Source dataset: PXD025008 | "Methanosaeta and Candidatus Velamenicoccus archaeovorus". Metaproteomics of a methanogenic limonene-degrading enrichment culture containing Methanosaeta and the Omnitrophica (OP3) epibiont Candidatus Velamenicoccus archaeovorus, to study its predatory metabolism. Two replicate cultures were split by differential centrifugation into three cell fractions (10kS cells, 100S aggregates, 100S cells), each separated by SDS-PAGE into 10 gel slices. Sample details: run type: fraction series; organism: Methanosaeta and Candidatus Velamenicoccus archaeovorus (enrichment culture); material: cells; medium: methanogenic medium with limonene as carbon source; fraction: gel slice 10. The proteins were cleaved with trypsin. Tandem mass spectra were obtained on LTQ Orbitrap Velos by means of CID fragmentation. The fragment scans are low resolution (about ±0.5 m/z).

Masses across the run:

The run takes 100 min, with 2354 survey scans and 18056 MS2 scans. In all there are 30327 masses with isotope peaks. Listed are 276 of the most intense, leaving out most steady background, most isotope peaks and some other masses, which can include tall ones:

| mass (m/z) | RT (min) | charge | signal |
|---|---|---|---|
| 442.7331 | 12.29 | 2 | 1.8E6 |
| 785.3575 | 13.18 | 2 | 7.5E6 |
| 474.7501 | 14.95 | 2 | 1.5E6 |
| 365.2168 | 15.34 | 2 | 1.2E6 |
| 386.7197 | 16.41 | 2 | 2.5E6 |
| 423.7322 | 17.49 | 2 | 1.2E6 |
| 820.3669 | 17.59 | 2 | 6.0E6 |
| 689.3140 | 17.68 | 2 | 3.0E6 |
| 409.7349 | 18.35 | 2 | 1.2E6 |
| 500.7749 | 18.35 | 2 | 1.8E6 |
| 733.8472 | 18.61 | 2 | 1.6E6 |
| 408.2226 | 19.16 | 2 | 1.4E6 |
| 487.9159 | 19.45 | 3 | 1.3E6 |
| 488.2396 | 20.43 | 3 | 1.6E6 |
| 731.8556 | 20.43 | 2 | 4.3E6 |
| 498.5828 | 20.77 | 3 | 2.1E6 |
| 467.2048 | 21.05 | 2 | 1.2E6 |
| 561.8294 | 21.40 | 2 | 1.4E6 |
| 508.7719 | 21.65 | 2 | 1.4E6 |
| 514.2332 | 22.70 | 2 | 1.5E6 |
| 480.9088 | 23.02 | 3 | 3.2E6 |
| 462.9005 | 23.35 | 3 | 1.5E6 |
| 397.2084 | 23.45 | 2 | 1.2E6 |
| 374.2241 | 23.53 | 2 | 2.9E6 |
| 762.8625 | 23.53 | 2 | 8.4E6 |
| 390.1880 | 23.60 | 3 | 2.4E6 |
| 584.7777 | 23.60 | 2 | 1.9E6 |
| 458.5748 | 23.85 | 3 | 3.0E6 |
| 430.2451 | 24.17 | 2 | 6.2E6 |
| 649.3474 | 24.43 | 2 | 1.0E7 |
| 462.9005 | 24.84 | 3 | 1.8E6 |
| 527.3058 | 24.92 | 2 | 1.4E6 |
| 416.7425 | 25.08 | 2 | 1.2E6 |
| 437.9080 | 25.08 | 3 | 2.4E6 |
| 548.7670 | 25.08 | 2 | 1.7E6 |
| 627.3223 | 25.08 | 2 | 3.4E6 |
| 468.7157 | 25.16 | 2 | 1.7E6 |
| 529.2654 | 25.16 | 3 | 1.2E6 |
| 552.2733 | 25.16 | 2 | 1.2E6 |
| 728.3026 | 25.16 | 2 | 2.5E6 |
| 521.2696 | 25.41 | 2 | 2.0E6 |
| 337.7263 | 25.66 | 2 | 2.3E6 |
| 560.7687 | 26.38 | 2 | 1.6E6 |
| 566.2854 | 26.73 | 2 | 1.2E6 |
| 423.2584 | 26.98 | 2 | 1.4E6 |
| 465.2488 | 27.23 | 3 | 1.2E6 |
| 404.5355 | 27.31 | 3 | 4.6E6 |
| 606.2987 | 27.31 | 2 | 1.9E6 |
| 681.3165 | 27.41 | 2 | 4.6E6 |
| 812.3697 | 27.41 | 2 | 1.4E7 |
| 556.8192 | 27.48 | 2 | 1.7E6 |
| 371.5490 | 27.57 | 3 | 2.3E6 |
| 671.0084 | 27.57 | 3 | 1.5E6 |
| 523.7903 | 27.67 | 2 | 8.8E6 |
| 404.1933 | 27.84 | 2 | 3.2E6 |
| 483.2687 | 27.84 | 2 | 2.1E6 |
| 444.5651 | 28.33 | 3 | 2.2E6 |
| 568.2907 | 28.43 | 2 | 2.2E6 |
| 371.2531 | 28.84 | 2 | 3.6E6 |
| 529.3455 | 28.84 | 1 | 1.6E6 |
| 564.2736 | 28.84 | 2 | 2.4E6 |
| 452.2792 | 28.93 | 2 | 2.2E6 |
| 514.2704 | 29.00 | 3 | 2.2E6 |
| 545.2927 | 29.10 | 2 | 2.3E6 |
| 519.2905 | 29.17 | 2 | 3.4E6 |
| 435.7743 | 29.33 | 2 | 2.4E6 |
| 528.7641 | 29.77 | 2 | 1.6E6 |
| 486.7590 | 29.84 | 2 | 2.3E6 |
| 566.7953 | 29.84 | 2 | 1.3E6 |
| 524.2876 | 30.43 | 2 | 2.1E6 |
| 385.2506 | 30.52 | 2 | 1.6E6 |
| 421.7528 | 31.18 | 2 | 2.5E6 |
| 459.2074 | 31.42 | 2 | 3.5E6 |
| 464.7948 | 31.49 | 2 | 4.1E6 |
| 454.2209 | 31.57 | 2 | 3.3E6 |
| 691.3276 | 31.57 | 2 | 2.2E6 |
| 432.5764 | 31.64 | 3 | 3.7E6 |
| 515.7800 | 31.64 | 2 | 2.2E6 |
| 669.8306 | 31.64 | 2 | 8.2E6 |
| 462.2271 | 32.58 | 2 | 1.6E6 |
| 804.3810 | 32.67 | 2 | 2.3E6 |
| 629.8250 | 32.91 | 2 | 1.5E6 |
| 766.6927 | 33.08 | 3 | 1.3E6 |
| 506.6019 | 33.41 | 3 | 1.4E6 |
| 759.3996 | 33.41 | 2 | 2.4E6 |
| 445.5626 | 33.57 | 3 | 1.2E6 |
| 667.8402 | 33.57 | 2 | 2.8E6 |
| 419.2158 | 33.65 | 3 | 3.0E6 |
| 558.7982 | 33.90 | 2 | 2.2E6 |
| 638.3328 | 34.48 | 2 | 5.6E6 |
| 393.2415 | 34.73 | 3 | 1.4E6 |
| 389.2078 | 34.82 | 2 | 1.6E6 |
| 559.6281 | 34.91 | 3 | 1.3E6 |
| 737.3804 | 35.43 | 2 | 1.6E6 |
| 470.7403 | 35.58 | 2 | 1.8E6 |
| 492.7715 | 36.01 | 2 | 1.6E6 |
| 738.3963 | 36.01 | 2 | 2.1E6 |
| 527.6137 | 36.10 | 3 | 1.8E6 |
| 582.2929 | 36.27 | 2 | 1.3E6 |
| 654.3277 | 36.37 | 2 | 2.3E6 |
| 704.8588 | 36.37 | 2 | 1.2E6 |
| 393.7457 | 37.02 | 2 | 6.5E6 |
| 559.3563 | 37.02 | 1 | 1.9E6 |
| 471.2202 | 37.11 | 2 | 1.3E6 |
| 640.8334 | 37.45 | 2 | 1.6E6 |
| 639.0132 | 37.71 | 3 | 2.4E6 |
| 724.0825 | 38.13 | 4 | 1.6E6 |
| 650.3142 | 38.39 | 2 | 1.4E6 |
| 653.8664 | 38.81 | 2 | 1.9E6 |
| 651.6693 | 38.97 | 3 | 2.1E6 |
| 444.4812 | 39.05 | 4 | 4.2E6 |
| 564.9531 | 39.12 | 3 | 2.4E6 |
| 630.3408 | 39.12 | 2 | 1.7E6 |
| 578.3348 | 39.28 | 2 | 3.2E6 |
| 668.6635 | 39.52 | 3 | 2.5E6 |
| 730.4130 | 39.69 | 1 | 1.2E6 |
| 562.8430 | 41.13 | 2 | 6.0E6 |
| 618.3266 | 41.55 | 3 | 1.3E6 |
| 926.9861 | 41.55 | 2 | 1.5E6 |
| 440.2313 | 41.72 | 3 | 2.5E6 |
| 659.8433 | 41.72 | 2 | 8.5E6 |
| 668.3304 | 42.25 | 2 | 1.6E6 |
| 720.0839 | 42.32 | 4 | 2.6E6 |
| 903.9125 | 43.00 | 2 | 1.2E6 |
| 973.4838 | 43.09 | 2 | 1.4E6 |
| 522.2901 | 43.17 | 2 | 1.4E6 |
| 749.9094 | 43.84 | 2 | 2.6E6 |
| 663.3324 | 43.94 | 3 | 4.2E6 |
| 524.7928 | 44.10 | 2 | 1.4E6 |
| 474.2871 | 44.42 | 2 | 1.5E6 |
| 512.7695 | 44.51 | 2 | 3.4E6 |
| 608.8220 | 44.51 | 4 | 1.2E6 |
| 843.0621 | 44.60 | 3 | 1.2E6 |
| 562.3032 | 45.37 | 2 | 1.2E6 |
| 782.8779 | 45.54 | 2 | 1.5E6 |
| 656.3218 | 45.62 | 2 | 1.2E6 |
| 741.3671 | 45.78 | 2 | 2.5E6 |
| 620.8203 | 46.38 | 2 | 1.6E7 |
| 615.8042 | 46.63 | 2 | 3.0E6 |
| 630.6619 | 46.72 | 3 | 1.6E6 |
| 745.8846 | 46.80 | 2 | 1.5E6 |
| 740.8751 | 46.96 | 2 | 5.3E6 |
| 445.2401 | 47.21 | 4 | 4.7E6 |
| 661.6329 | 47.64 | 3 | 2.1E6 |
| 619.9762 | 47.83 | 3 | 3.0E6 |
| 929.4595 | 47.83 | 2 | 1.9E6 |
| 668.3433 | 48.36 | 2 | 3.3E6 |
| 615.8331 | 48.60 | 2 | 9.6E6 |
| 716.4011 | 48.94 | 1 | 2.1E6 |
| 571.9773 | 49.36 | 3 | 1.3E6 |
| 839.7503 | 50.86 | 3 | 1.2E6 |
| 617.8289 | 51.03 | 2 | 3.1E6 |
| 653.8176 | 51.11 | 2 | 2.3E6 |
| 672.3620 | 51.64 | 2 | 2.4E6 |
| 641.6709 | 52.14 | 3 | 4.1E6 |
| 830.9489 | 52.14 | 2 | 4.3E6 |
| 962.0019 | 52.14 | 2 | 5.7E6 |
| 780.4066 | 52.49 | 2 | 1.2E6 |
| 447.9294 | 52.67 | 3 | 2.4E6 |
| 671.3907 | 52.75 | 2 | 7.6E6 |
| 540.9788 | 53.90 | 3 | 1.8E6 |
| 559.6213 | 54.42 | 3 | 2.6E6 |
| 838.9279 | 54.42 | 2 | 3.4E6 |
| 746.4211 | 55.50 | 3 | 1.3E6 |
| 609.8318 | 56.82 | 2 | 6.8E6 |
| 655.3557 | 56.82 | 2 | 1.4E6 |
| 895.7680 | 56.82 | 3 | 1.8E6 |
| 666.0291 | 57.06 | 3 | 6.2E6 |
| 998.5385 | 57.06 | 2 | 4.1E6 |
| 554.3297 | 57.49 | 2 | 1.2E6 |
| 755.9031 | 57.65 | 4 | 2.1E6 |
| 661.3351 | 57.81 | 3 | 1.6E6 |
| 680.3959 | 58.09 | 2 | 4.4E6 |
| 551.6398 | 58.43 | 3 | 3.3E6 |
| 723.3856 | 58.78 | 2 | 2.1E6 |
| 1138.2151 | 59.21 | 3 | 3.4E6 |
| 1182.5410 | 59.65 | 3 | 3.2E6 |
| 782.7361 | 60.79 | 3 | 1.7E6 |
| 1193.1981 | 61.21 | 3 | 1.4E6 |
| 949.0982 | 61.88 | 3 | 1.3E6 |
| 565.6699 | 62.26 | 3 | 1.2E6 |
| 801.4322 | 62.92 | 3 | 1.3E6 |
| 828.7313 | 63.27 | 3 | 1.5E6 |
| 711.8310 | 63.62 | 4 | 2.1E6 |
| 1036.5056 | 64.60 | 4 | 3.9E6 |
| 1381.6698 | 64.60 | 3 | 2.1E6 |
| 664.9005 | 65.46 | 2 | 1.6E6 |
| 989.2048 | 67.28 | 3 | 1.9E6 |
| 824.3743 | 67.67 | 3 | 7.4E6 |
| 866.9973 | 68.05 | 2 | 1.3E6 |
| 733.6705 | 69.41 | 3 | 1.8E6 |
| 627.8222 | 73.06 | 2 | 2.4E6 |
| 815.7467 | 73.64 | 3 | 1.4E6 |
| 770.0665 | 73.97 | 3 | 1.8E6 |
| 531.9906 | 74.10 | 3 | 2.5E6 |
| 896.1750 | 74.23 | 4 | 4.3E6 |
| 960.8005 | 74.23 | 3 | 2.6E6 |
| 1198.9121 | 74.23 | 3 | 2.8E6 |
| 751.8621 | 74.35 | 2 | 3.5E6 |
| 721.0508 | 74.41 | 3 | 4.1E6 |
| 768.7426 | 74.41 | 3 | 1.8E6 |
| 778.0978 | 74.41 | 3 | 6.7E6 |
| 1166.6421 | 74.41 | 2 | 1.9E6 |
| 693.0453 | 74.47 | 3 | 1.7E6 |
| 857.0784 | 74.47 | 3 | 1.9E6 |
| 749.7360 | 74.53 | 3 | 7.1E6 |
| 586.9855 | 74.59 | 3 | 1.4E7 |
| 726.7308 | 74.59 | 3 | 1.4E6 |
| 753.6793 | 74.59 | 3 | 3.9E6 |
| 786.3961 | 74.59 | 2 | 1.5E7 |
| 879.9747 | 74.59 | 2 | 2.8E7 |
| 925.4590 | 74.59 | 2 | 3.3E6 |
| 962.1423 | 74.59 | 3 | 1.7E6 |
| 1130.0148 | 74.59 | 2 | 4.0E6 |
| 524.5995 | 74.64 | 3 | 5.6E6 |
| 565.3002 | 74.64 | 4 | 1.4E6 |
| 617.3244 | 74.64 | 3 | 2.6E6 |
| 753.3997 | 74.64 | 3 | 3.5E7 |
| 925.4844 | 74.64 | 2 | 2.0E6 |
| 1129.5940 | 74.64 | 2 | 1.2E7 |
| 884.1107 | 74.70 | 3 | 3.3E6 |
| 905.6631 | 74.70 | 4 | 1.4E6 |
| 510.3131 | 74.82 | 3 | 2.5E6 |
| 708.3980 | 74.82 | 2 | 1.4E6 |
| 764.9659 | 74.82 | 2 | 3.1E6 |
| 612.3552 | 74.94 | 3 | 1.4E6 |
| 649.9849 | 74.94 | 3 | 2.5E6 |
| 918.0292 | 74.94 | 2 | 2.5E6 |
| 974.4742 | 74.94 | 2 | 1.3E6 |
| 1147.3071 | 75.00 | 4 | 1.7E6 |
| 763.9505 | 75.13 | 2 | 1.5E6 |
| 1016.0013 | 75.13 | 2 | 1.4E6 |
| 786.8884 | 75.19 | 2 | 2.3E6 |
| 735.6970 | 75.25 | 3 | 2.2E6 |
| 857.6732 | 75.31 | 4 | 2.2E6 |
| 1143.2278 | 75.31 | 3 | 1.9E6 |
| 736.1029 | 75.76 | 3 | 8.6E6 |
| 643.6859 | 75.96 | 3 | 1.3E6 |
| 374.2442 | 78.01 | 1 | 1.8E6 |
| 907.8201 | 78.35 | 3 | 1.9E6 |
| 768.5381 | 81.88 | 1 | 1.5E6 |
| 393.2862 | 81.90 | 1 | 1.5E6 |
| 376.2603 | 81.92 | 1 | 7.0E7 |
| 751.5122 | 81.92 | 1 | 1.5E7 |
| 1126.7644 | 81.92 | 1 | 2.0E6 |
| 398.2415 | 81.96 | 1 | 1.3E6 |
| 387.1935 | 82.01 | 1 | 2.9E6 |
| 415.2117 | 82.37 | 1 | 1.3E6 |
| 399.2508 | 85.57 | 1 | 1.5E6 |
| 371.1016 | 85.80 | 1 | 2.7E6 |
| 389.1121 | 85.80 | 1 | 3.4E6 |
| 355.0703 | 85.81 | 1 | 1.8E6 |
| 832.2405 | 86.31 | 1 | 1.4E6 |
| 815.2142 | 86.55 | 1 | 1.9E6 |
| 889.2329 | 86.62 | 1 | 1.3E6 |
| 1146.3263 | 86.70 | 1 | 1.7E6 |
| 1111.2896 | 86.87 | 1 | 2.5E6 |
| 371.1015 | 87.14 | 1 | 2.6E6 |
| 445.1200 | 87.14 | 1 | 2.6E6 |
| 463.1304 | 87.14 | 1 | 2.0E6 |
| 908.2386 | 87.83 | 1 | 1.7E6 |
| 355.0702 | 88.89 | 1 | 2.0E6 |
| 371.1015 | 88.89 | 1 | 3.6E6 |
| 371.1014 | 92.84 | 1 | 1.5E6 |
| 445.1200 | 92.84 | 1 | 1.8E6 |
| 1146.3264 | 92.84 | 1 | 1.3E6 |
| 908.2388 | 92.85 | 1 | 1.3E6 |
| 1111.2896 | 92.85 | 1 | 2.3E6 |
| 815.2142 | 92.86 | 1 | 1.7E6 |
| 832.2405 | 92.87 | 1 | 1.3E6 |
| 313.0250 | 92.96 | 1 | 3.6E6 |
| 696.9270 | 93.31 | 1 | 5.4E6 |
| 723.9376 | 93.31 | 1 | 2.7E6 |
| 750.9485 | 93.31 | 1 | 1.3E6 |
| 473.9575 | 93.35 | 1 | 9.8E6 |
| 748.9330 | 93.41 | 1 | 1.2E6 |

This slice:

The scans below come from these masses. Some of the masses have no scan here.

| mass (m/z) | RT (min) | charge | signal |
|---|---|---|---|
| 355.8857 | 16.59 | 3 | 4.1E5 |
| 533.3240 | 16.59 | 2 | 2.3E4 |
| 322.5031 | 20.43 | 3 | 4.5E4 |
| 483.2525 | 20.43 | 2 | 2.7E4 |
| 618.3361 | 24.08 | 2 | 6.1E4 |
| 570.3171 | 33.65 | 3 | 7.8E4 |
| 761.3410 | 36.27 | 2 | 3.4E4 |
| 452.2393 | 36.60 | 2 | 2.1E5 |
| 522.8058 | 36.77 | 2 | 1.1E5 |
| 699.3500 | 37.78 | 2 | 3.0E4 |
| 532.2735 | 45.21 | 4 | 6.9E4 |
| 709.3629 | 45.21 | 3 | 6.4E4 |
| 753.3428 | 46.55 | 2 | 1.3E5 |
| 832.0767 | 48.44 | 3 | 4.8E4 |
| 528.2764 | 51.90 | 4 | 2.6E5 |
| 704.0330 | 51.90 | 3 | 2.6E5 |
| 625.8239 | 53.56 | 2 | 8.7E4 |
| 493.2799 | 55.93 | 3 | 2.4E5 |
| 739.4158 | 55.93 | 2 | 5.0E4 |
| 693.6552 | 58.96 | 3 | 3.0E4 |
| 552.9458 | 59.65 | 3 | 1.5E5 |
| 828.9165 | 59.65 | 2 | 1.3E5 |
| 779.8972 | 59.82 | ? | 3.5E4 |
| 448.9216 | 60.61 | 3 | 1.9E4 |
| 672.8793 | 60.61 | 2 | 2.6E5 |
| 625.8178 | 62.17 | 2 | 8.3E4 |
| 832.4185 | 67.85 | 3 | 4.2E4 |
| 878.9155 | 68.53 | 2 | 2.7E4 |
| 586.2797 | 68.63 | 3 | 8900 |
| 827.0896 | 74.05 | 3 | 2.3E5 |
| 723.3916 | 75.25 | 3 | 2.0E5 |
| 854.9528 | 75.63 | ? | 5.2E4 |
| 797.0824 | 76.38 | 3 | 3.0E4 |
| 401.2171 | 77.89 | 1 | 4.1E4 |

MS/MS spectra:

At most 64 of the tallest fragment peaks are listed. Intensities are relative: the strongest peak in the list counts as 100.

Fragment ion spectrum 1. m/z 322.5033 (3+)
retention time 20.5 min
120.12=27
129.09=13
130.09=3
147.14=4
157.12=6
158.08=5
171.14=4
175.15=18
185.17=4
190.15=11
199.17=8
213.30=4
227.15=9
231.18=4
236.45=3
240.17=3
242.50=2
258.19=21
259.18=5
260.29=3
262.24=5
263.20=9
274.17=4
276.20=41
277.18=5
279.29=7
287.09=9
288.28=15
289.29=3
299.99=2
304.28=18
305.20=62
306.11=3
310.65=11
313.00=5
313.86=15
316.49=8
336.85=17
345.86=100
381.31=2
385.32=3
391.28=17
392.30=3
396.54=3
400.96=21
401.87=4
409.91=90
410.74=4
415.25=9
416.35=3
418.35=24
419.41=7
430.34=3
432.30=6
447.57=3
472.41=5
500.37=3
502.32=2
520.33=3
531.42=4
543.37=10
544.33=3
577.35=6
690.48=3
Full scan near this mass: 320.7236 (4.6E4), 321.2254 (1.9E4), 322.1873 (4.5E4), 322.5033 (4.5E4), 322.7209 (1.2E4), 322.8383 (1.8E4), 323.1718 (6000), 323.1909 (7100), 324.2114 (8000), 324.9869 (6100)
ID: FKLGEDEK 0.98
Ion assignments: 345.86 -> y6++ or b6++ | 409.91 -> y7++ | 276.20 -> y2+ or b2+ | 120.12 -> imm. F | 258.19 -> b2-H2O+ or y2-H2O+ | 391.28 -> y3+ | 336.85 -> b6-H2O++ or y6-H2O++ | 288.28 -> b5++ | 129.09 -> y1-H2O+ | 316.49 -> precursor-H2O+++ | 577.35 -> y5+ | 147.14 -> y1+ | 392.30 -> y3+ iso1 | 520.33 -> y4+

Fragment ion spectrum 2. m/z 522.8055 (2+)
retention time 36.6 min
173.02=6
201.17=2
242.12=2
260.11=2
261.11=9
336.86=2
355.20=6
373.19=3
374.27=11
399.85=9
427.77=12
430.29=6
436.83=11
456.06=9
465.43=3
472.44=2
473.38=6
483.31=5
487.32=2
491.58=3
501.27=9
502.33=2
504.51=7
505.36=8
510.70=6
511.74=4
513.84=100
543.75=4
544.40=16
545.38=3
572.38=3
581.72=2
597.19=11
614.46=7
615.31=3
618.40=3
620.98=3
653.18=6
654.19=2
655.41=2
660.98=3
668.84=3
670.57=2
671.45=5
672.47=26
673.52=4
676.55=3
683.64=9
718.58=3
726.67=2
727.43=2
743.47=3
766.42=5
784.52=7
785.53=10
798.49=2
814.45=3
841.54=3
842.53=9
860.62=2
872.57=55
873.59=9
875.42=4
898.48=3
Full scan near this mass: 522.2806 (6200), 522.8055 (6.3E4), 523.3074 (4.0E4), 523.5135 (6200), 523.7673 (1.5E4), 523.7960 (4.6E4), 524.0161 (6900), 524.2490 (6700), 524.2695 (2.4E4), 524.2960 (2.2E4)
ID: TASLQAVIGGK 0.99
Ion assignments: 513.84 -> precursor-H2O++ | 872.57 -> y9+ | 672.47 -> y7+ | 544.40 -> y6+ | 427.77 -> y9-H2O++ | 374.27 -> y4+ | 436.83 -> y9++ | 785.53 -> y8+ | 261.11 -> y3+ | 873.59 -> y9+ iso1 | 501.27 -> b5+ | 784.52 -> b8+ | 355.20 -> b4-H2O+ | 473.38 -> y5+ | 671.45 -> b7+ | 766.42 -> b8-H2O+ | 483.31 -> b5-H2O+ | 673.52 -> y7+ iso1 | 572.38 -> b6+ | 373.19 -> b4+ | 898.48 -> b10+ | 545.38 -> y6+ iso1 | 841.54 -> b9+ | 502.33 -> b5+ iso1 | 260.11 -> b3+ | 242.12 -> b3-H2O+

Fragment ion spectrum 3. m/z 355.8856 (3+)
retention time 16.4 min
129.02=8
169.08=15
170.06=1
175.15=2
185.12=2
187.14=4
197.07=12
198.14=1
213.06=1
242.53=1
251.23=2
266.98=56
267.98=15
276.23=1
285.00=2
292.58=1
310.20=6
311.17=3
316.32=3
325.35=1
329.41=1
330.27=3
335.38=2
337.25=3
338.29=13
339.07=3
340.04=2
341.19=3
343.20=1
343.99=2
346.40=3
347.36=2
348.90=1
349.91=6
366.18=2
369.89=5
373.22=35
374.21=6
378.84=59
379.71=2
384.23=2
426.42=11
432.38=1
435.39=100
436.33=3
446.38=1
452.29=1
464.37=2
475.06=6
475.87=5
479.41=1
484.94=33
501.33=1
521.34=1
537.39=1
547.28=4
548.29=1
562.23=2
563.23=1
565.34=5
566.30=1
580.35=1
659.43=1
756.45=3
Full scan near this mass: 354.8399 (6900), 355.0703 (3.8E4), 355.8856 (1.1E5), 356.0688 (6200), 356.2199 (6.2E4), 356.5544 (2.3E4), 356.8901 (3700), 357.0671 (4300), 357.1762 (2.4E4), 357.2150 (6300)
ID: PVIPGTKPTR 0.99
Ion assignments: 435.39 -> y8++ | 378.84 -> y7++ | 373.22 -> y3+ | 484.94 -> y9++ | 169.08 -> a2+ | 338.29 -> b7-H2O++ | 197.07 -> b2+ | 426.42 -> y8-H2O++ | 310.20 -> b3+ | 374.21 -> y3+ iso1 | 565.34 -> b6+ | 547.28 -> b6-H2O+ | 187.14 -> y3++ | 330.27 -> y6++ | 756.45 -> y7+ | 251.23 -> y4++ | 175.15 -> y1+ | 566.30 -> b6+ iso1 | 548.29 -> b6-H2O+ iso1

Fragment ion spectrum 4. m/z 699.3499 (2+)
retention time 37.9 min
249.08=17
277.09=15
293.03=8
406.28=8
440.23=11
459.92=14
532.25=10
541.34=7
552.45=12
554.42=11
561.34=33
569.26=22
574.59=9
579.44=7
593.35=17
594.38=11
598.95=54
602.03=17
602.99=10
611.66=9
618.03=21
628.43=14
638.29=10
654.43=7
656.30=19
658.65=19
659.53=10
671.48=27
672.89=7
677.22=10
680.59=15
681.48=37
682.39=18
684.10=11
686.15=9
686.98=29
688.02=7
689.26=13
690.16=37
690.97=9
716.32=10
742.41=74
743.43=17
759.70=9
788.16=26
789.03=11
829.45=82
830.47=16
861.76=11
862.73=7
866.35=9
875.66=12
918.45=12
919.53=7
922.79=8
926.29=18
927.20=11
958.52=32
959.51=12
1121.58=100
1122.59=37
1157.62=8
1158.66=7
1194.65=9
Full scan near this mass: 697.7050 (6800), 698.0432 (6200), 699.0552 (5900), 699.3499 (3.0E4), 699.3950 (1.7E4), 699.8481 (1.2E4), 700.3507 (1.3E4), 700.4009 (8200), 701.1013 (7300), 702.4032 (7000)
ID: YIYESPIEAQGK 0.99
Ion assignments: 1121.58 -> y10+ | 829.45 -> y8+ | 742.41 -> y7+ | 1122.59 -> y10+ iso1 | 690.16 -> precursor-H2O++ | 561.34 -> y10++ | 958.52 -> y9+ | 569.26 -> b4+ | 618.03 -> y11++ | 656.30 -> b5+ | 249.08 -> a2+ | 743.43 -> y7+ iso1 | 830.47 -> y8+ iso1 | 277.09 -> b2+ | 959.51 -> y9+ iso1 | 440.23 -> b3+ | 532.25 -> y5+ | 638.29 -> b5-H2O+ | 866.35 -> b7+ | 1194.65 -> b10+ | 406.28 -> y8-H2O++ | 541.34 -> a4+

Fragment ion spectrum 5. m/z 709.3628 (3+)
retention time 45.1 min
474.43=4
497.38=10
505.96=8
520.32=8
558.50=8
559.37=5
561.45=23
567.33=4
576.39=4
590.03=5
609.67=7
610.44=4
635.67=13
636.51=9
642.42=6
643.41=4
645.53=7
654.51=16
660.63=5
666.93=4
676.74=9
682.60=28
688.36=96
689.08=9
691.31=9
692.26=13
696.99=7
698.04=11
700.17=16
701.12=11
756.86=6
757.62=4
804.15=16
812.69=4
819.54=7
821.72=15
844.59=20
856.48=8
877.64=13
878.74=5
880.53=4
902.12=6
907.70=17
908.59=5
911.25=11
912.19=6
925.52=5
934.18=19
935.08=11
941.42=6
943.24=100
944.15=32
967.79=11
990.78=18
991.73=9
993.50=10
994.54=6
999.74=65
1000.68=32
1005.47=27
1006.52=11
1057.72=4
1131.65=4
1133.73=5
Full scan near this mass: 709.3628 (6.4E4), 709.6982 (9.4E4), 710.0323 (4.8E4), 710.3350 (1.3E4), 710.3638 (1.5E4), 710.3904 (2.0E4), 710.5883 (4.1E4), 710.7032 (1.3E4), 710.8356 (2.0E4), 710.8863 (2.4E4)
ID: KIAGDELEHQGELADM(ox)IIK 0.99
Ion assignments: 943.24 -> y17++ | 688.36 -> y6-H2O+ | 999.74 -> y18++ | 1005.47 -> y9+ | 561.45 -> b10++ | 934.18 -> b17++ or y17-H2O++ | 990.78 -> b18++ or y18-H2O++ | 907.70 -> y16++ | 654.51 -> b12++ | 804.15 -> b15++ | 821.72 -> y14++ | 877.64 -> b16++ | 1006.52 -> y9+ iso1 | 497.38 -> b9++ | 993.50 -> b9+ | 520.32 -> y4+ | 856.48 -> b8+ | 819.54 -> y7+ | 756.86 -> y13++ | 994.54 -> b9+ iso1 | 590.03 -> b11++ | 1133.73 -> y10+ | 567.33 -> y10++

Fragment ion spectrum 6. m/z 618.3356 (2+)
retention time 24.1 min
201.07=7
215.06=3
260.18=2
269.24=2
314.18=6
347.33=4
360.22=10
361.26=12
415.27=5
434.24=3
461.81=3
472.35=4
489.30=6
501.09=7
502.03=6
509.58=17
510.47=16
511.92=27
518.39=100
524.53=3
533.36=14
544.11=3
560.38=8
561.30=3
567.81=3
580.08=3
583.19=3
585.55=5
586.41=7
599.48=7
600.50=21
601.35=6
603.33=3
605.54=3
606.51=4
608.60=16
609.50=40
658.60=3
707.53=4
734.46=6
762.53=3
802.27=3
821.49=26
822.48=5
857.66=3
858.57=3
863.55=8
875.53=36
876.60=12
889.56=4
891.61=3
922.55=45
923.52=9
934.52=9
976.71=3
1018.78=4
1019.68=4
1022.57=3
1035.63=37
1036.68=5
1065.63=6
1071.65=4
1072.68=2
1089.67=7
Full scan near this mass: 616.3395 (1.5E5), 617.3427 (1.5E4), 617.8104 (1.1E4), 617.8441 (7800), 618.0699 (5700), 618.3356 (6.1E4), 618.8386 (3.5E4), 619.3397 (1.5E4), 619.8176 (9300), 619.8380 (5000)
ID: TVITNM(ox)AQTLK 0.99
Ion assignments: 518.39 -> y9++ | 922.55 -> y8+ | 609.50 -> precursor-H2O++ | 1035.63 -> y9+ | 875.53 -> b8+ | 821.49 -> y7+ | 509.58 -> y9-H2O++ | 876.60 -> b8+ iso1 | 361.26 -> y3+ | 923.52 -> y8+ iso1 | 560.38 -> y5+ | 1089.67 -> b10+ | 489.30 -> y4+ | 314.18 -> b3+ | 1036.68 -> y9+ iso1 | 415.27 -> b4+ | 822.48 -> y7+ iso1 | 472.35 -> y4-NH3+ | 707.53 -> y6+ | 1071.65 -> b10-H2O+ | 461.81 -> y8++ | 561.30 -> y5+ iso1 | 260.18 -> y2+

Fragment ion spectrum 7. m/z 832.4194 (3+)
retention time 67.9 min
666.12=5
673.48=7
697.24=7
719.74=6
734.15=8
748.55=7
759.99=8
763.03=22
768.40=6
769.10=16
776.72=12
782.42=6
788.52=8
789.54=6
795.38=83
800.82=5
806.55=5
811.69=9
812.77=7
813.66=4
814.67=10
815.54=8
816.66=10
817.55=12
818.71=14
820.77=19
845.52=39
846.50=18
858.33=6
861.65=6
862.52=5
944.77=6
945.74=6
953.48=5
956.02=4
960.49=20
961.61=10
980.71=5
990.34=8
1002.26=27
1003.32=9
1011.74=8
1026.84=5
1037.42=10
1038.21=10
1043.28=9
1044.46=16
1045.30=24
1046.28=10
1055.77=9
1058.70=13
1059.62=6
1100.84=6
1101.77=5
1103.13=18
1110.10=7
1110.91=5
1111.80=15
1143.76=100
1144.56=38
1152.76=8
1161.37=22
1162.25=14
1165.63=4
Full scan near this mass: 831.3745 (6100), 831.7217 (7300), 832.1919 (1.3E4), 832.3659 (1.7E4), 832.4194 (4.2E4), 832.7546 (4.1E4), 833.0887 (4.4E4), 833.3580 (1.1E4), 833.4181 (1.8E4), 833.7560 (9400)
ID: IYQIDDLVGM(ox)TTAGGVGDAQSLVR 0.90
Ion assignments: 845.52 -> y8+ | 1161.37 -> b23++ | 960.49 -> b8+ | 846.50 -> y8+ iso1 | 1111.80 -> b22++ | 1058.70 -> y11+ | 776.72 -> b15++ | 961.61 -> b8+ iso1 | 1011.74 -> b20++ | 788.52 -> y7+ | 1110.10 -> y22++ | 673.48 -> y6+ | 1059.62 -> y11+ iso1

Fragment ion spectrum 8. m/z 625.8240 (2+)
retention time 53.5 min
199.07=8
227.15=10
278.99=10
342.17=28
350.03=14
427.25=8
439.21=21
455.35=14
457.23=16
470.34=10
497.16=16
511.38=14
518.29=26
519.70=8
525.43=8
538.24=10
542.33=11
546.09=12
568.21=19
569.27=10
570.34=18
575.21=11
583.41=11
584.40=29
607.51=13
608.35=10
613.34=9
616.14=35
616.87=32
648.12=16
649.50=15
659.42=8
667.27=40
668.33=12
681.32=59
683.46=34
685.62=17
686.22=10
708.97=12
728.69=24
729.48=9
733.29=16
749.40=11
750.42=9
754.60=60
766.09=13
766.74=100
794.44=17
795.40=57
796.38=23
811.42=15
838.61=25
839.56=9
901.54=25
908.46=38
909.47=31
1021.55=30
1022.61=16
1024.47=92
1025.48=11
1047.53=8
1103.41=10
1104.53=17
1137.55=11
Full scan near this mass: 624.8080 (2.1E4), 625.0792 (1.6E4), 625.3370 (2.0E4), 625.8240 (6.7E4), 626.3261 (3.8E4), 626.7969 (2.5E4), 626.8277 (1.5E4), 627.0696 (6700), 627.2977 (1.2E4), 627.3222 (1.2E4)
ID: ILDDIYWQGK 0.99
Ion assignments: 1024.47 -> y8+ | 681.32 -> y5+ | 616.87 -> precursor-H2O++ | 909.47 -> y7+ | 342.17 -> b3+ | 518.29 -> y4+ | 901.54 -> b7-H2O+ | 439.21 -> b4-H2O+ | 570.34 -> b5+ | 794.44 -> y6+ | 1104.53 -> b9+ | 457.23 -> b4+ | 733.29 -> b6+ | 455.35 -> y7++ | 1137.55 -> y9+ | 542.33 -> a5+ | 1025.48 -> y8+ iso1 | 227.15 -> b2+ | 1047.53 -> b8+ | 199.07 -> a2+

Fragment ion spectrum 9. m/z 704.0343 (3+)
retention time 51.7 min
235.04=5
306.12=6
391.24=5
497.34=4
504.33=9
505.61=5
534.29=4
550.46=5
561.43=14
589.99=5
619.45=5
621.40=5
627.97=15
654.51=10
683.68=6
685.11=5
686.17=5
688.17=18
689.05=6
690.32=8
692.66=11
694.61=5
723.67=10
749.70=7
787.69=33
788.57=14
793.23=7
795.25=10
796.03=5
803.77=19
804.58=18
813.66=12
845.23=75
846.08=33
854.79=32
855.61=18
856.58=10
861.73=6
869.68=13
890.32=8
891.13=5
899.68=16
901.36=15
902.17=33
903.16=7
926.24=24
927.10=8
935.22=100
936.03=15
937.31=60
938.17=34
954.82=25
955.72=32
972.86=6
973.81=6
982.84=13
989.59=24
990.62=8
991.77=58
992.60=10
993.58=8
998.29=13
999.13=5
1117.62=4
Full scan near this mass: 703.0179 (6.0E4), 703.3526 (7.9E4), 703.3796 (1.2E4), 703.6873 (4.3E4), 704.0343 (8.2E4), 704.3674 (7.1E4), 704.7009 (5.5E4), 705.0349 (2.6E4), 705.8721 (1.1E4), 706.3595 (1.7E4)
Against scan 5, the neutral mass is about 15.99 Da lighter. Shared peaks include scan 5's b9++, b10++, b11++ and b12++. Shifted by that mass, divided by the ion's charge: that scan's b16++ to 869.68, y4+ to 504.33, y9+ to 989.59, y10+ to 1117.62, y14++ to 813.66.
ID: KIAGDELEHQGELADMIIK 0.99
Ion assignments: 935.22 -> y17++ | 991.77 -> y18++ | 926.24 -> b17++ or y17-H2O++ | 989.59 -> y9+ | 899.68 -> y16++ | 627.97 -> y11++ | 561.43 -> b10++ | 869.68 -> b16++ | 982.84 -> b18++ or y18-H2O++ | 813.66 -> y14++ | 692.66 -> y12++ | 654.51 -> b12++ | 504.33 -> y4+ | 990.62 -> y9+ iso1 | 690.32 -> y6+ | 550.46 -> y10-H2O++ | 589.99 -> b11++ | 497.34 -> b9++ | 1117.62 -> y10+

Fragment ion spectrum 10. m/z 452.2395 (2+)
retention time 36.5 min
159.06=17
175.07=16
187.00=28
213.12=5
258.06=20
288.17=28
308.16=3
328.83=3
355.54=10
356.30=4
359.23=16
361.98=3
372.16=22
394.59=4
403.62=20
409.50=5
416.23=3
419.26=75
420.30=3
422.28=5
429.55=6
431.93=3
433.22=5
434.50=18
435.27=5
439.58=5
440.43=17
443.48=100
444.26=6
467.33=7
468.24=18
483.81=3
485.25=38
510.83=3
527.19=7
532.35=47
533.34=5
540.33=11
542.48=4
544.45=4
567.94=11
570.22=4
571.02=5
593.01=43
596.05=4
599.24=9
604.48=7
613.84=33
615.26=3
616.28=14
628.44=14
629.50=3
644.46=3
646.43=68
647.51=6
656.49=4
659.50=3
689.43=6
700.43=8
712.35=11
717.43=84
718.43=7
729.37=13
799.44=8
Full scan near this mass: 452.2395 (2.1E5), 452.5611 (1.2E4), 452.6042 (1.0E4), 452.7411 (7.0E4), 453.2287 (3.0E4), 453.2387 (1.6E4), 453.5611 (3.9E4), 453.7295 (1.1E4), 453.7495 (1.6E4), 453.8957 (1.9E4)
ID: DAANLMLR 0.99
Ion assignments: 443.48 -> precursor-H2O++ | 717.43 -> y6+ | 419.26 -> y3+ | 646.43 -> y5+ | 532.35 -> y4+ | 485.25 -> b5+ | 187.00 -> b2+ | 288.17 -> y2+ | 372.16 -> b4+ | 258.06 -> b3+ | 468.24 -> b5-NH3+ | 159.06 -> a2+ | 359.23 -> y6++ | 175.07 -> y1+ | 616.28 -> b6+ | 729.37 -> b7+ | 712.35 -> b7-NH3+ | 599.24 -> b6-NH3+ | 700.43 -> y6-NH3+ | 718.43 -> y6+ iso1 | 467.33 -> b5-H2O+ | 647.51 -> y5+ iso1 | 533.34 -> y4+ iso1 | 420.30 -> y3+ iso1

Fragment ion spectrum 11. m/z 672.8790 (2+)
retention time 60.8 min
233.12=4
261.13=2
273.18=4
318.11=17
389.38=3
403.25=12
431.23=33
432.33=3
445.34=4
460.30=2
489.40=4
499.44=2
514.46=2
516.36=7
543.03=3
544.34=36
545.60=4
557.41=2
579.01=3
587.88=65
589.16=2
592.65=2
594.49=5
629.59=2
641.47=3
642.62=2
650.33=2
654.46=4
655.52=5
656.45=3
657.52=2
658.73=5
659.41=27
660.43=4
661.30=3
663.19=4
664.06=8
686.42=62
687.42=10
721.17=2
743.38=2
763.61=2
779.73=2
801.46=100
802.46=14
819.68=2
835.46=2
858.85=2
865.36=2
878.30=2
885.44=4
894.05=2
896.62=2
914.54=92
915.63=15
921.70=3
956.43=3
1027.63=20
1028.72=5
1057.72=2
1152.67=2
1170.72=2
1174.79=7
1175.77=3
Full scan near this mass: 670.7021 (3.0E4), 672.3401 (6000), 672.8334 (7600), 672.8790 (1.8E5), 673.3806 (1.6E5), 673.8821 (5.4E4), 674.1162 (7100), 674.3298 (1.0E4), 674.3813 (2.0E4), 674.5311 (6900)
ID: AVFIIDPEATIR 0.99
Ion assignments: 801.46 -> y7+ | 914.54 -> y8+ | 587.88 -> y10++ | 686.42 -> y6+ | 544.34 -> b5+ | 431.23 -> b4+ | 659.41 -> b6+ | 1027.63 -> y9+ | 318.11 -> b3+ | 915.63 -> y8+ iso1 | 802.46 -> y7+ iso1 | 403.25 -> a4+ | 687.42 -> y6+ iso1 | 664.06 -> precursor-H2O++ | 516.36 -> a5+ | 1174.79 -> y10+ | 1028.72 -> y9+ iso1 | 660.43 -> b6+ iso1 | 885.44 -> b8+ | 956.43 -> b9+ | 389.38 -> y3+ | 641.47 -> b6-H2O+ | 432.33 -> b4+ iso1 | 1175.77 -> y10+ iso1 | 1152.67 -> b11-H2O+ | 514.46 -> y9++ | 1057.72 -> b10+ | 1170.72 -> b11+ | 460.30 -> y4+

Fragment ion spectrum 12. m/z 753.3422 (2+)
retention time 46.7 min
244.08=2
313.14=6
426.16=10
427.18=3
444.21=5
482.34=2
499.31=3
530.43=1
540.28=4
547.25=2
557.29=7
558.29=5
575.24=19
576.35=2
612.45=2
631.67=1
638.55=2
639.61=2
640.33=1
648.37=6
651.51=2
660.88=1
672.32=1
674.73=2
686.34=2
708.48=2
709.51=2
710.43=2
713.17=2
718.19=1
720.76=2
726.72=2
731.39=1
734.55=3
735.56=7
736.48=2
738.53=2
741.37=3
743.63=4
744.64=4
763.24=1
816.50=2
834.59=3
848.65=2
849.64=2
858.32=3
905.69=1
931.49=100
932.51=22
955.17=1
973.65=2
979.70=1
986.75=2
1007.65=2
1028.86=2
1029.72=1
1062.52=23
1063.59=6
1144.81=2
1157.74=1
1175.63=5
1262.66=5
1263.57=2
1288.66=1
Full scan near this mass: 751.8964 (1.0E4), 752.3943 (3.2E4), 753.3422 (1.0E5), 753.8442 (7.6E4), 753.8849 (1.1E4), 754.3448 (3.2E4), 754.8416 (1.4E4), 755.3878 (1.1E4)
ID: NESLMPADPAMMAK 0.99
Ion assignments: 931.49 -> y9+ | 1062.52 -> y10+ | 932.51 -> y9+ iso1 | 575.24 -> b5+ | 426.16 -> b4-H2O+ | 557.29 -> b5-H2O+ | 1063.59 -> y10+ iso1 | 313.14 -> b3-H2O+ | 648.37 -> y6+ | 444.21 -> b4+ | 1175.63 -> y11+ | 1262.66 -> y12+ | 858.32 -> b8+ | 244.08 -> b2+ | 547.25 -> a5+ | 816.50 -> y8-H2O+ | 1263.57 -> y12+ iso1 | 576.35 -> b5+ iso1

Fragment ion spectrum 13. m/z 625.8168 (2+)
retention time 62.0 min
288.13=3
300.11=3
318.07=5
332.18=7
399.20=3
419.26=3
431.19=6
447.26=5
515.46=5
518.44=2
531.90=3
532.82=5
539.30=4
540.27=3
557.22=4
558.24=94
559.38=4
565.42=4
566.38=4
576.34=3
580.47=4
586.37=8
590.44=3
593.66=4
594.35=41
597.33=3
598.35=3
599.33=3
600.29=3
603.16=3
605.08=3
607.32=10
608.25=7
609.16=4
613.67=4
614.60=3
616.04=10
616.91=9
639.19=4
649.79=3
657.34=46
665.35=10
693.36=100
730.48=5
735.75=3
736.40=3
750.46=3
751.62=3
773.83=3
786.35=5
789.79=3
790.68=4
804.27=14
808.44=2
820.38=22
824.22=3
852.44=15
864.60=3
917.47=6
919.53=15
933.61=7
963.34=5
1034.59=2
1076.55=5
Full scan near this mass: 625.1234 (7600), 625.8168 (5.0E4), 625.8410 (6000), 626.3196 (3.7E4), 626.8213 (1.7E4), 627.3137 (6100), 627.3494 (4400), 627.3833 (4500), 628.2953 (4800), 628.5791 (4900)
ID: VAYIFVPEPTD 0.99
Ion assignments: 693.36 -> b6+ | 558.24 -> y5+ | 657.34 -> y6+ | 594.35 -> b5+ | 919.53 -> b8+ | 804.27 -> y7+ | 665.35 -> a6+ | 332.18 -> y3+ | 917.47 -> y8+ | 447.26 -> b4+ | 786.35 -> y7-H2O+ | 566.38 -> a5+ | 559.38 -> y5+ iso1 | 576.34 -> b5-H2O+ | 419.26 -> a4+

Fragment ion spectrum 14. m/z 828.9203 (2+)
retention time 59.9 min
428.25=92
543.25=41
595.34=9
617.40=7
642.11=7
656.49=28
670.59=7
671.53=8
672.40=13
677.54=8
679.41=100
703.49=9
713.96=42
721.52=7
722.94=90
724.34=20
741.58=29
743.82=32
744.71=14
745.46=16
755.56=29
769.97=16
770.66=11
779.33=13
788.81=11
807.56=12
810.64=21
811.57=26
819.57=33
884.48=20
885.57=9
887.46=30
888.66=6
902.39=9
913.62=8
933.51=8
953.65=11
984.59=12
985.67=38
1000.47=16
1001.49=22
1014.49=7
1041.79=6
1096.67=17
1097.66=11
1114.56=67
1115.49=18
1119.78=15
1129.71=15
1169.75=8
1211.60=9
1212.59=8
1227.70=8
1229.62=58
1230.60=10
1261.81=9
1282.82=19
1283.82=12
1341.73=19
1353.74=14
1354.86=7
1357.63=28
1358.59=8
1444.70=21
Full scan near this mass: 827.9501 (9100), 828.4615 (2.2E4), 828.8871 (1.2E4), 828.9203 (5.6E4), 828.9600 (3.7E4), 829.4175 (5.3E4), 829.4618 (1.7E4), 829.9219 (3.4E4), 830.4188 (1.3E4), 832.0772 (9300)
ID: WENIETEVLDPGVR 0.90
Ion assignments: 428.25 -> y4+ | 1114.56 -> y10+ | 1229.62 -> b10+ | 543.25 -> b4+ or y5+ | 985.67 -> y9+ | 819.57 -> precursor-H2O++ | 755.56 -> y7+ | 656.49 -> y6+ | 1001.49 -> b8+ | 884.48 -> y8+ | 1341.73 -> y12+ | 1115.49 -> y10+ iso1 | 1096.67 -> y10-H2O+ or b9-H2O+ | 745.46 -> a6+ | 672.40 -> b5+ | 1230.60 -> b10+ iso1 | 902.39 -> b7+ | 1211.60 -> b10-H2O+ | 885.57 -> y8+ iso1 | 671.53 -> y12++ | 1227.70 -> y11+

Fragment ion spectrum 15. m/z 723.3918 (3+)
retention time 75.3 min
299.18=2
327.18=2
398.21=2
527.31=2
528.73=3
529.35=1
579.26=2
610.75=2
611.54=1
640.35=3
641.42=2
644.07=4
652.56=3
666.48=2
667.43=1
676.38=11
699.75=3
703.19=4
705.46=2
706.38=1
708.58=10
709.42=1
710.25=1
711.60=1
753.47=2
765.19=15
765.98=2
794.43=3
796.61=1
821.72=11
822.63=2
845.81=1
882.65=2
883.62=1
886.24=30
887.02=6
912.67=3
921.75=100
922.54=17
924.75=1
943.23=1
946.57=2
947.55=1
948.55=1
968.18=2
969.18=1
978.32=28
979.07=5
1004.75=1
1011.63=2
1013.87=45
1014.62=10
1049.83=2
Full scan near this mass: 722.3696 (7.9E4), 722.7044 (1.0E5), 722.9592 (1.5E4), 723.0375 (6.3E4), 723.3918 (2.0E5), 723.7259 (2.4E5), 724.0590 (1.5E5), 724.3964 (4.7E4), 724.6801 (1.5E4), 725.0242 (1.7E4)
ID: AAAIAELIEETFDQHGLVLK 0.99
Ion assignments: 921.75 -> y16++ | 1013.87 -> y18++ | 886.24 -> y15++ | 978.32 -> y17++ | 765.19 -> y13++ | 821.72 -> y14++ | 676.38 -> y18+++ | 708.58 -> y12++ | 644.07 -> y11++ | 652.56 -> y17+++ | 640.35 -> b7+ | 912.67 -> y16-H2O++ | 528.73 -> y9++ | 794.43 -> y7+ | 299.18 -> a4+ | 327.18 -> b4+ | 398.21 -> b5+ | 882.65 -> b9+ | 641.42 -> b7+ iso1 | 883.62 -> b9+ iso1

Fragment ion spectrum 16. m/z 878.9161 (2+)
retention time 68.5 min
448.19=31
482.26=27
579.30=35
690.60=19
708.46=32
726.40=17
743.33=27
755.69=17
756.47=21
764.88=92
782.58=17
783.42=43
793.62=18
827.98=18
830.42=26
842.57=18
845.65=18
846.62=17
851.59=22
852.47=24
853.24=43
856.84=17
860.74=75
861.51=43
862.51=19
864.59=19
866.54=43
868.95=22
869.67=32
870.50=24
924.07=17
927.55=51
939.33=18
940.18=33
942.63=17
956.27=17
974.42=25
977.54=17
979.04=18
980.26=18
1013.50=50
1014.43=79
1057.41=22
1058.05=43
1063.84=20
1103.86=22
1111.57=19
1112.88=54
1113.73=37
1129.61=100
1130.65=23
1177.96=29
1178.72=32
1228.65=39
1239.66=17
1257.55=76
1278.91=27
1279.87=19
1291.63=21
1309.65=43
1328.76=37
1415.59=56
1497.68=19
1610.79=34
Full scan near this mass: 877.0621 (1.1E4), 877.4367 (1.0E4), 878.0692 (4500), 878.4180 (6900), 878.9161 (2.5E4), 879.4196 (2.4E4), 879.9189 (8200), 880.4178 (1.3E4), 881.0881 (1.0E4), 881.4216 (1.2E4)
ID: DILSAQDSGSGFMGMIK 0.99
Ion assignments: 1129.61 -> y11+ | 764.88 -> y15++ | 1014.43 -> y10+ | 1257.55 -> y12+ | 1415.59 -> y14+ | 927.55 -> y9+ | 1013.50 -> b11-H2O+ | 783.42 -> y7+ | 1309.65 -> b13+ | 1328.76 -> y13+ | 579.30 -> y5+ | 1610.79 -> b16+ | 869.67 -> precursor-H2O++ | 708.46 -> y14++ or y6-H2O+ | 1178.72 -> b12+ | 448.19 -> y4+ | 743.33 -> b7+ | 482.26 -> b5-H2O+ | 830.42 -> b8+ | 974.42 -> b10+ | 852.47 -> y8-H2O+ | 1130.65 -> y11+ iso1 | 1291.63 -> b13-H2O+ | 1111.57 -> y11-H2O+ | 1497.68 -> b15+ | 726.40 -> y6+ or b7-NH3+ | 1239.66 -> y12-H2O+

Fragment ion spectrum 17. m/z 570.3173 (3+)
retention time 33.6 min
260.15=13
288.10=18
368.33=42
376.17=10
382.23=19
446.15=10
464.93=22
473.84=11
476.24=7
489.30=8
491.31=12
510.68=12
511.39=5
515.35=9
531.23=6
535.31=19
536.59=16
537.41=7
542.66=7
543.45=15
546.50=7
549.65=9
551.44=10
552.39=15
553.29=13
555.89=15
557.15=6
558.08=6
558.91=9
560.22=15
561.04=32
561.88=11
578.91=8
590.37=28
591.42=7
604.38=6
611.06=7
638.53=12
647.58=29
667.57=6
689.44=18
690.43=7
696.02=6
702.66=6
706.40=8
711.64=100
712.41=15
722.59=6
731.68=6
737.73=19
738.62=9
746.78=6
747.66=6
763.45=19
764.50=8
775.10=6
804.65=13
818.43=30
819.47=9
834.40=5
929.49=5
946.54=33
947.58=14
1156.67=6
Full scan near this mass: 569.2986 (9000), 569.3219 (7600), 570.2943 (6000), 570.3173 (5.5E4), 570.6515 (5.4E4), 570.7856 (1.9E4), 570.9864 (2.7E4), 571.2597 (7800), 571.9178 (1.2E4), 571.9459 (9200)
ID: TWKHPIQEVTLGATK 0.99
Ion assignments: 711.64 -> y13++ | 946.54 -> y9+ | 818.43 -> y8+ | 647.58 -> y12++ | 590.37 -> y6+ | 763.45 -> b6+ | 535.31 -> b4-H2O+ | 382.23 -> b6++ | 689.44 -> y7+ | 288.10 -> b2+ | 560.22 -> b9++ | 947.58 -> y9+ iso1 | 260.15 -> a2+ | 804.65 -> y14++ | 510.68 -> b8++ | 638.53 -> y12-H2O++ | 473.84 -> y9++ | 446.15 -> b7++ | 551.44 -> b9-H2O++ | 376.17 -> y4+ | 819.47 -> y8+ iso1 | 489.30 -> y5+ | 764.50 -> b6+ iso1 | 578.91 -> y11++ | 591.42 -> y6+ iso1 | 611.06 -> b10++ | 690.43 -> y7+ iso1 | 722.59 -> b13-H2O++ | 667.57 -> b11++ | 696.02 -> b12++ | 731.68 -> b13++ | 1156.67 -> y11+ | 929.49 -> y9-NH3+

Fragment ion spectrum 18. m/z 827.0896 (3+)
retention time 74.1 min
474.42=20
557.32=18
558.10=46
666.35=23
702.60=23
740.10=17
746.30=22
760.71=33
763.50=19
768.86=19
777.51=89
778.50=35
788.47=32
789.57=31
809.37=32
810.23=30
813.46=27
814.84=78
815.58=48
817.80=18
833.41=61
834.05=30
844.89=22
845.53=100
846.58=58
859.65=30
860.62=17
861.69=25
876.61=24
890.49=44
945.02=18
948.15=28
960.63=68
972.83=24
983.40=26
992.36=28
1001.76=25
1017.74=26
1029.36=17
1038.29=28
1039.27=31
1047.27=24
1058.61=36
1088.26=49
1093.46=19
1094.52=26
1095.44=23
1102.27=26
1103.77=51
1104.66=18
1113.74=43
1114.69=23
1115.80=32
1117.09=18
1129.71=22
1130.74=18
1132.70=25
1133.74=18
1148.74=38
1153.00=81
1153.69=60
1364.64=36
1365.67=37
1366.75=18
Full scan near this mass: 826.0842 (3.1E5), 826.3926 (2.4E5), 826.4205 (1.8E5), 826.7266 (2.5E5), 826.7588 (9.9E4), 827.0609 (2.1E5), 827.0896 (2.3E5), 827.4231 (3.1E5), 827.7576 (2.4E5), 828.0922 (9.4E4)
Relative to scan 7, the neutral mass is about 15.99 Da lighter. Recurring here: scan 7's b8+, y7+, y8+ and y11+. Shifted by that mass, divided by the ion's charge: scan 7's b22++ to 1103.77, b23++ to 1153.00, y22++ to 1102.27.
ID: IYQIDDLVGMTTAGGVGDAQSLVR 0.99
Ion assignments: 845.53 -> y8+ | 1153.00 -> b23++ | 960.63 -> b8+ | 1103.77 -> b22++ | 1148.74 -> b10+ | 1058.61 -> y11+ | 760.71 -> y16++ | 788.47 -> y7+ | 1038.29 -> y21++ or b21-H2O++ | 1017.74 -> b9+ | 1102.27 -> y22++ | 1047.27 -> b21++ | 702.60 -> b13-H2O++ | 666.35 -> y14++ | 1129.71 -> y12+ | 474.42 -> y4+ | 1130.74 -> y12+ iso1 | 740.10 -> b14++

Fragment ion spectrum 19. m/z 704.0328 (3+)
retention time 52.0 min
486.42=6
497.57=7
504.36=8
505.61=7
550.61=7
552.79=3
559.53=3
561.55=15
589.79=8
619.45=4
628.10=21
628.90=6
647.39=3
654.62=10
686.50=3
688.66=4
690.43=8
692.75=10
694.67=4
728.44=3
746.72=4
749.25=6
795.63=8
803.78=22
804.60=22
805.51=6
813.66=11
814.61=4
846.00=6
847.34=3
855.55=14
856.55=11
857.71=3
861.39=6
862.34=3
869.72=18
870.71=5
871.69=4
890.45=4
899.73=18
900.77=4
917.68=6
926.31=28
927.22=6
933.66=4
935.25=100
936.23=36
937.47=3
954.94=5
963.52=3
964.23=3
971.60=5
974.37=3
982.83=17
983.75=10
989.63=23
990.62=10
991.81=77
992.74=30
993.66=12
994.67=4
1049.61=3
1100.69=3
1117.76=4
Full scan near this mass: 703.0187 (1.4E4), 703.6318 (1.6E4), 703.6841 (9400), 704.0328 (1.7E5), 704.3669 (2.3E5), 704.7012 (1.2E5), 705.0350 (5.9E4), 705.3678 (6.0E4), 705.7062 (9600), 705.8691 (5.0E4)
Same precursor as scan 9 and at about the same time. Recurring here: scan 9's y9+, y10+, y11++, y12++, y14++, y16++, y17++ and y18++.
ID: KIAGDELEHQGELADMIIK 0.99
Ion assignments: 935.25 -> y17++ | 991.81 -> y18++ | 926.31 -> b17++ or y17-H2O++ | 989.63 -> y9+ | 628.10 -> y11++ | 869.72 -> b16++ | 899.73 -> y16++ | 982.83 -> b18++ or y18-H2O++ | 561.55 -> b10++ | 813.66 -> y14++ | 654.62 -> b12++ | 990.62 -> y9+ iso1 | 692.75 -> y12++ | 589.79 -> b11++ | 504.36 -> y4+ | 690.43 -> y6+ | 619.45 -> y5+ | 1117.76 -> y10+ | 559.53 -> y10++

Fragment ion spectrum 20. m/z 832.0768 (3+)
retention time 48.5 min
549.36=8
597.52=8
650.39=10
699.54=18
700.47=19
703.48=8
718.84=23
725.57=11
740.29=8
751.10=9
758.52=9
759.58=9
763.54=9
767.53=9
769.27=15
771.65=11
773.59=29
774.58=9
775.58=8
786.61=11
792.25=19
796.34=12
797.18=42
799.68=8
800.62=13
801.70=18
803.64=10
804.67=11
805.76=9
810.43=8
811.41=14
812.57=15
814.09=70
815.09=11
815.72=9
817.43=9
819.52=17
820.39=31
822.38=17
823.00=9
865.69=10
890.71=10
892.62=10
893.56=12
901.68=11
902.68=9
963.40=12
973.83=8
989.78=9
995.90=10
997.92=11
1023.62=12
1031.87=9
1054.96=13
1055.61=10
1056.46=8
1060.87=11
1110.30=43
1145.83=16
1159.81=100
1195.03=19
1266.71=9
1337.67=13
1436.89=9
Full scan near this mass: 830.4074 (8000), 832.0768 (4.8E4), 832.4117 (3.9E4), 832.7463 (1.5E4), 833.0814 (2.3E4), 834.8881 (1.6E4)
ID: no peptide assigned

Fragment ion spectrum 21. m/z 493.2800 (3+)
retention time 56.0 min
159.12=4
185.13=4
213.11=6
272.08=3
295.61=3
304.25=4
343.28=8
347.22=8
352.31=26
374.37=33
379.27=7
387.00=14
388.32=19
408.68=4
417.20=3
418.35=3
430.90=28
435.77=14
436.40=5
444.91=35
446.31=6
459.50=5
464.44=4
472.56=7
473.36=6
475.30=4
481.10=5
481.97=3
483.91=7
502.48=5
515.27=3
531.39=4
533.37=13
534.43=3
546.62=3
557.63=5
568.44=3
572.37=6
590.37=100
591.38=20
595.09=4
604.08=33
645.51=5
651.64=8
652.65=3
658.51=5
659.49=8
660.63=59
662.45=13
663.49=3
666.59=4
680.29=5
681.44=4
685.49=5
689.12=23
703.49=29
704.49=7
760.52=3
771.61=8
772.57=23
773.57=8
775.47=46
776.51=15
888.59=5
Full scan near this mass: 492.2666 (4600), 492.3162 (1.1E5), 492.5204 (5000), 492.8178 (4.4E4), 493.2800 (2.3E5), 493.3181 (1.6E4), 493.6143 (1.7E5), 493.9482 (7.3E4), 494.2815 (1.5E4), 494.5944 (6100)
ID: TGLDKFLLGSVAEK 0.99
Ion assignments: 590.37 -> y6+ | 660.63 -> y12++ | 775.47 -> b7+ | 444.91 -> b8++ | 604.08 -> y11++ | 703.49 -> y7+ | 352.31 -> y7++ | 689.12 -> y13++ | 591.38 -> y6+ iso1 | 388.32 -> b7++ | 776.51 -> b7+ iso1 | 435.77 -> b8-H2O++ | 533.37 -> y5+ | 662.45 -> b6+ | 651.64 -> y12-H2O++ | 347.22 -> y3+ | 704.49 -> y7+ iso1 | 446.31 -> y4+ | 572.37 -> y6-H2O+ | 888.59 -> b8+ | 666.59 -> b13++ | 159.12 -> b2+ | 534.43 -> y5+ iso1 | 663.49 -> b6+ iso1

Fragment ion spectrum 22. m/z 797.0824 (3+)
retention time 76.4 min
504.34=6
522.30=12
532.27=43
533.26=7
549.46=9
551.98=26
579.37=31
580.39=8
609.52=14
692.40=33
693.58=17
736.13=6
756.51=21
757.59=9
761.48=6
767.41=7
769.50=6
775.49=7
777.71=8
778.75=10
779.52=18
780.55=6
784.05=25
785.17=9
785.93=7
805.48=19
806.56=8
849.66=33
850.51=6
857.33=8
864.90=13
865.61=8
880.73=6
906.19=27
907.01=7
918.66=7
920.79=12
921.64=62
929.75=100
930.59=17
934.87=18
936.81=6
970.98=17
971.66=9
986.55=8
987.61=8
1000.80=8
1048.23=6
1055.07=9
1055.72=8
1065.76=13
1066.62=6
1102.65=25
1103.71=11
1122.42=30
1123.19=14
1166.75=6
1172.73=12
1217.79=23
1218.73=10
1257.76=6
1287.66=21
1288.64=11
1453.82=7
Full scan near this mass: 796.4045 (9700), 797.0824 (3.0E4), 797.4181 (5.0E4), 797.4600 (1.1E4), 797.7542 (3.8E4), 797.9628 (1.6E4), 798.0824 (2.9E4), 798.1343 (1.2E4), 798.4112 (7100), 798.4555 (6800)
ID: LGFDVPLDESVDPSLIIGMMIK 0.99
Ion assignments: 929.75 -> y17++ | 532.27 -> b5+ | 692.40 -> y6+ | 849.66 -> b16++ | 579.37 -> y5+ | 1122.42 -> b21++ | 906.19 -> b17++ | 551.98 -> y10++ | 1102.65 -> y10+ | 784.05 -> b15-H2O++ | 1217.79 -> y11+ | 1287.66 -> b12+ | 805.48 -> y7+ | 934.87 -> b18++ | 693.58 -> y6+ iso1 | 609.52 -> y11++ | 1065.76 -> b20++ | 522.30 -> y4+ | 1172.73 -> b11+ | 1288.64 -> b12+ iso1 | 1103.71 -> y10+ iso1 | 1218.73 -> y11+ iso1 | 806.56 -> y7+ iso1 | 986.55 -> b9+ | 580.39 -> y5+ iso1 | 857.33 -> b8+ | 533.26 -> b5+ iso1 | 918.66 -> y8+

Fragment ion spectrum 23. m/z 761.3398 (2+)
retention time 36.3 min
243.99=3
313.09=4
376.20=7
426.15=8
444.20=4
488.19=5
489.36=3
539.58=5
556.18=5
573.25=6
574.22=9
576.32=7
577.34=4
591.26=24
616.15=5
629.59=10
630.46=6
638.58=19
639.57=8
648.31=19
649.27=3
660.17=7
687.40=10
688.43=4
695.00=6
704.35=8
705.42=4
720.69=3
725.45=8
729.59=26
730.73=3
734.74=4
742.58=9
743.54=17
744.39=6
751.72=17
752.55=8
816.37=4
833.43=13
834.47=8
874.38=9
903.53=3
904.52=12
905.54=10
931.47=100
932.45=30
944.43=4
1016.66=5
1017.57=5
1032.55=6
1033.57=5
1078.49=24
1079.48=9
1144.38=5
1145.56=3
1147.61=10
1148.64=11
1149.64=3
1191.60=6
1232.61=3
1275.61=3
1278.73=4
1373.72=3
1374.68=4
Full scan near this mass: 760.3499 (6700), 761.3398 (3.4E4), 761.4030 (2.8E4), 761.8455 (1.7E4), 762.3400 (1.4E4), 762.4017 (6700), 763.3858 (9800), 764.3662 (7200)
Relative to scan 12, the neutral mass is about 16.00 Da heavier. Shared peaks include scan 12's b2+, b4+, y6+ and y9+. Moved by the same mass: that scan's b5+ to 591.26, b8+ to 874.38, y10+ to 1078.49, y11+ to 1191.60, y12+ to 1278.73.
ID: NESLM(ox)PADPAMMAK 0.99
Ion assignments: 931.47 -> y9+ | 932.45 -> y9+ iso1 | 1078.49 -> y10+ | 591.26 -> b5+ | 648.31 -> y6+ | 1079.48 -> y10+ iso1 | 574.22 -> b5-NH3+ | 874.38 -> b8+ | 426.15 -> b4-H2O+ | 704.35 -> y13++ | 1191.60 -> y11+ | 573.25 -> b5-H2O+ | 444.20 -> b4+ | 1278.73 -> y12+ | 816.37 -> y8-H2O+ | 313.09 -> b3-H2O+ | 243.99 -> b2+ | 649.27 -> y6+ iso1

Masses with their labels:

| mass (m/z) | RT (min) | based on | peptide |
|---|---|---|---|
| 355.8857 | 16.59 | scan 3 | PVIPGTKPTR |
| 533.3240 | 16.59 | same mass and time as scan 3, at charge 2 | PVIPGTKPTR |
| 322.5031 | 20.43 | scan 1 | FKLGEDEK |
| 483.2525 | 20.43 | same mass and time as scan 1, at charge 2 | FKLGEDEK |
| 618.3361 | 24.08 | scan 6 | TVITNM(ox)AQTLK |
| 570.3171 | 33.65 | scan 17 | TWKHPIQEVTLGATK |
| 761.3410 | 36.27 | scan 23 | NESLM(ox)PADPAMMAK |
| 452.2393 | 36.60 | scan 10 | DAANLMLR |
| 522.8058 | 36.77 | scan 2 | TASLQAVIGGK |
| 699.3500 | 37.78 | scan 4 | YIYESPIEAQGK |
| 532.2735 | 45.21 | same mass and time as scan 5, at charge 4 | KIAGDELEHQGELADM(ox)IIK |
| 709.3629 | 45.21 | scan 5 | KIAGDELEHQGELADM(ox)IIK |
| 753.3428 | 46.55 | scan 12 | NESLMPADPAMMAK |
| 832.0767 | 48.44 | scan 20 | unknown |
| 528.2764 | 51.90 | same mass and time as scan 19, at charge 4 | KIAGDELEHQGELADMIIK |
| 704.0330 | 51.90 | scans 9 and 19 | KIAGDELEHQGELADMIIK |
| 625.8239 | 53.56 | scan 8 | ILDDIYWQGK |
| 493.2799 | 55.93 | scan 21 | TGLDKFLLGSVAEK |
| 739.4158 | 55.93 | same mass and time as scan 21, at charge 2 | TGLDKFLLGSVAEK |
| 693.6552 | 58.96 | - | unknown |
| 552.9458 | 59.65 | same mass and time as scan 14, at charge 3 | WENIETEVLDPGVR |
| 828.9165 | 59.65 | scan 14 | WENIETEVLDPGVR |
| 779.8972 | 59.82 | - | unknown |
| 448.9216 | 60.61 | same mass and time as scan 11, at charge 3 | AVFIIDPEATIR |
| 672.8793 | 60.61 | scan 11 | AVFIIDPEATIR |
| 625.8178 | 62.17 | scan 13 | VAYIFVPEPTD |
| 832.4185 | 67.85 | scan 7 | IYQIDDLVGM(ox)TTAGGVGDAQSLVR |
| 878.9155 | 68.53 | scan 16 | DILSAQDSGSGFMGMIK |
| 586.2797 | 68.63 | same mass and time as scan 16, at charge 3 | DILSAQDSGSGFMGMIK |
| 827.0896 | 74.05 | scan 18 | IYQIDDLVGMTTAGGVGDAQSLVR |
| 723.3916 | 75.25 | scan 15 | AAAIAELIEETFDQHGLVLK |
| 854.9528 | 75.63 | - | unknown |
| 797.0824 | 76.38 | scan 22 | LGFDVPLDESVDPSLIIGMMIK |
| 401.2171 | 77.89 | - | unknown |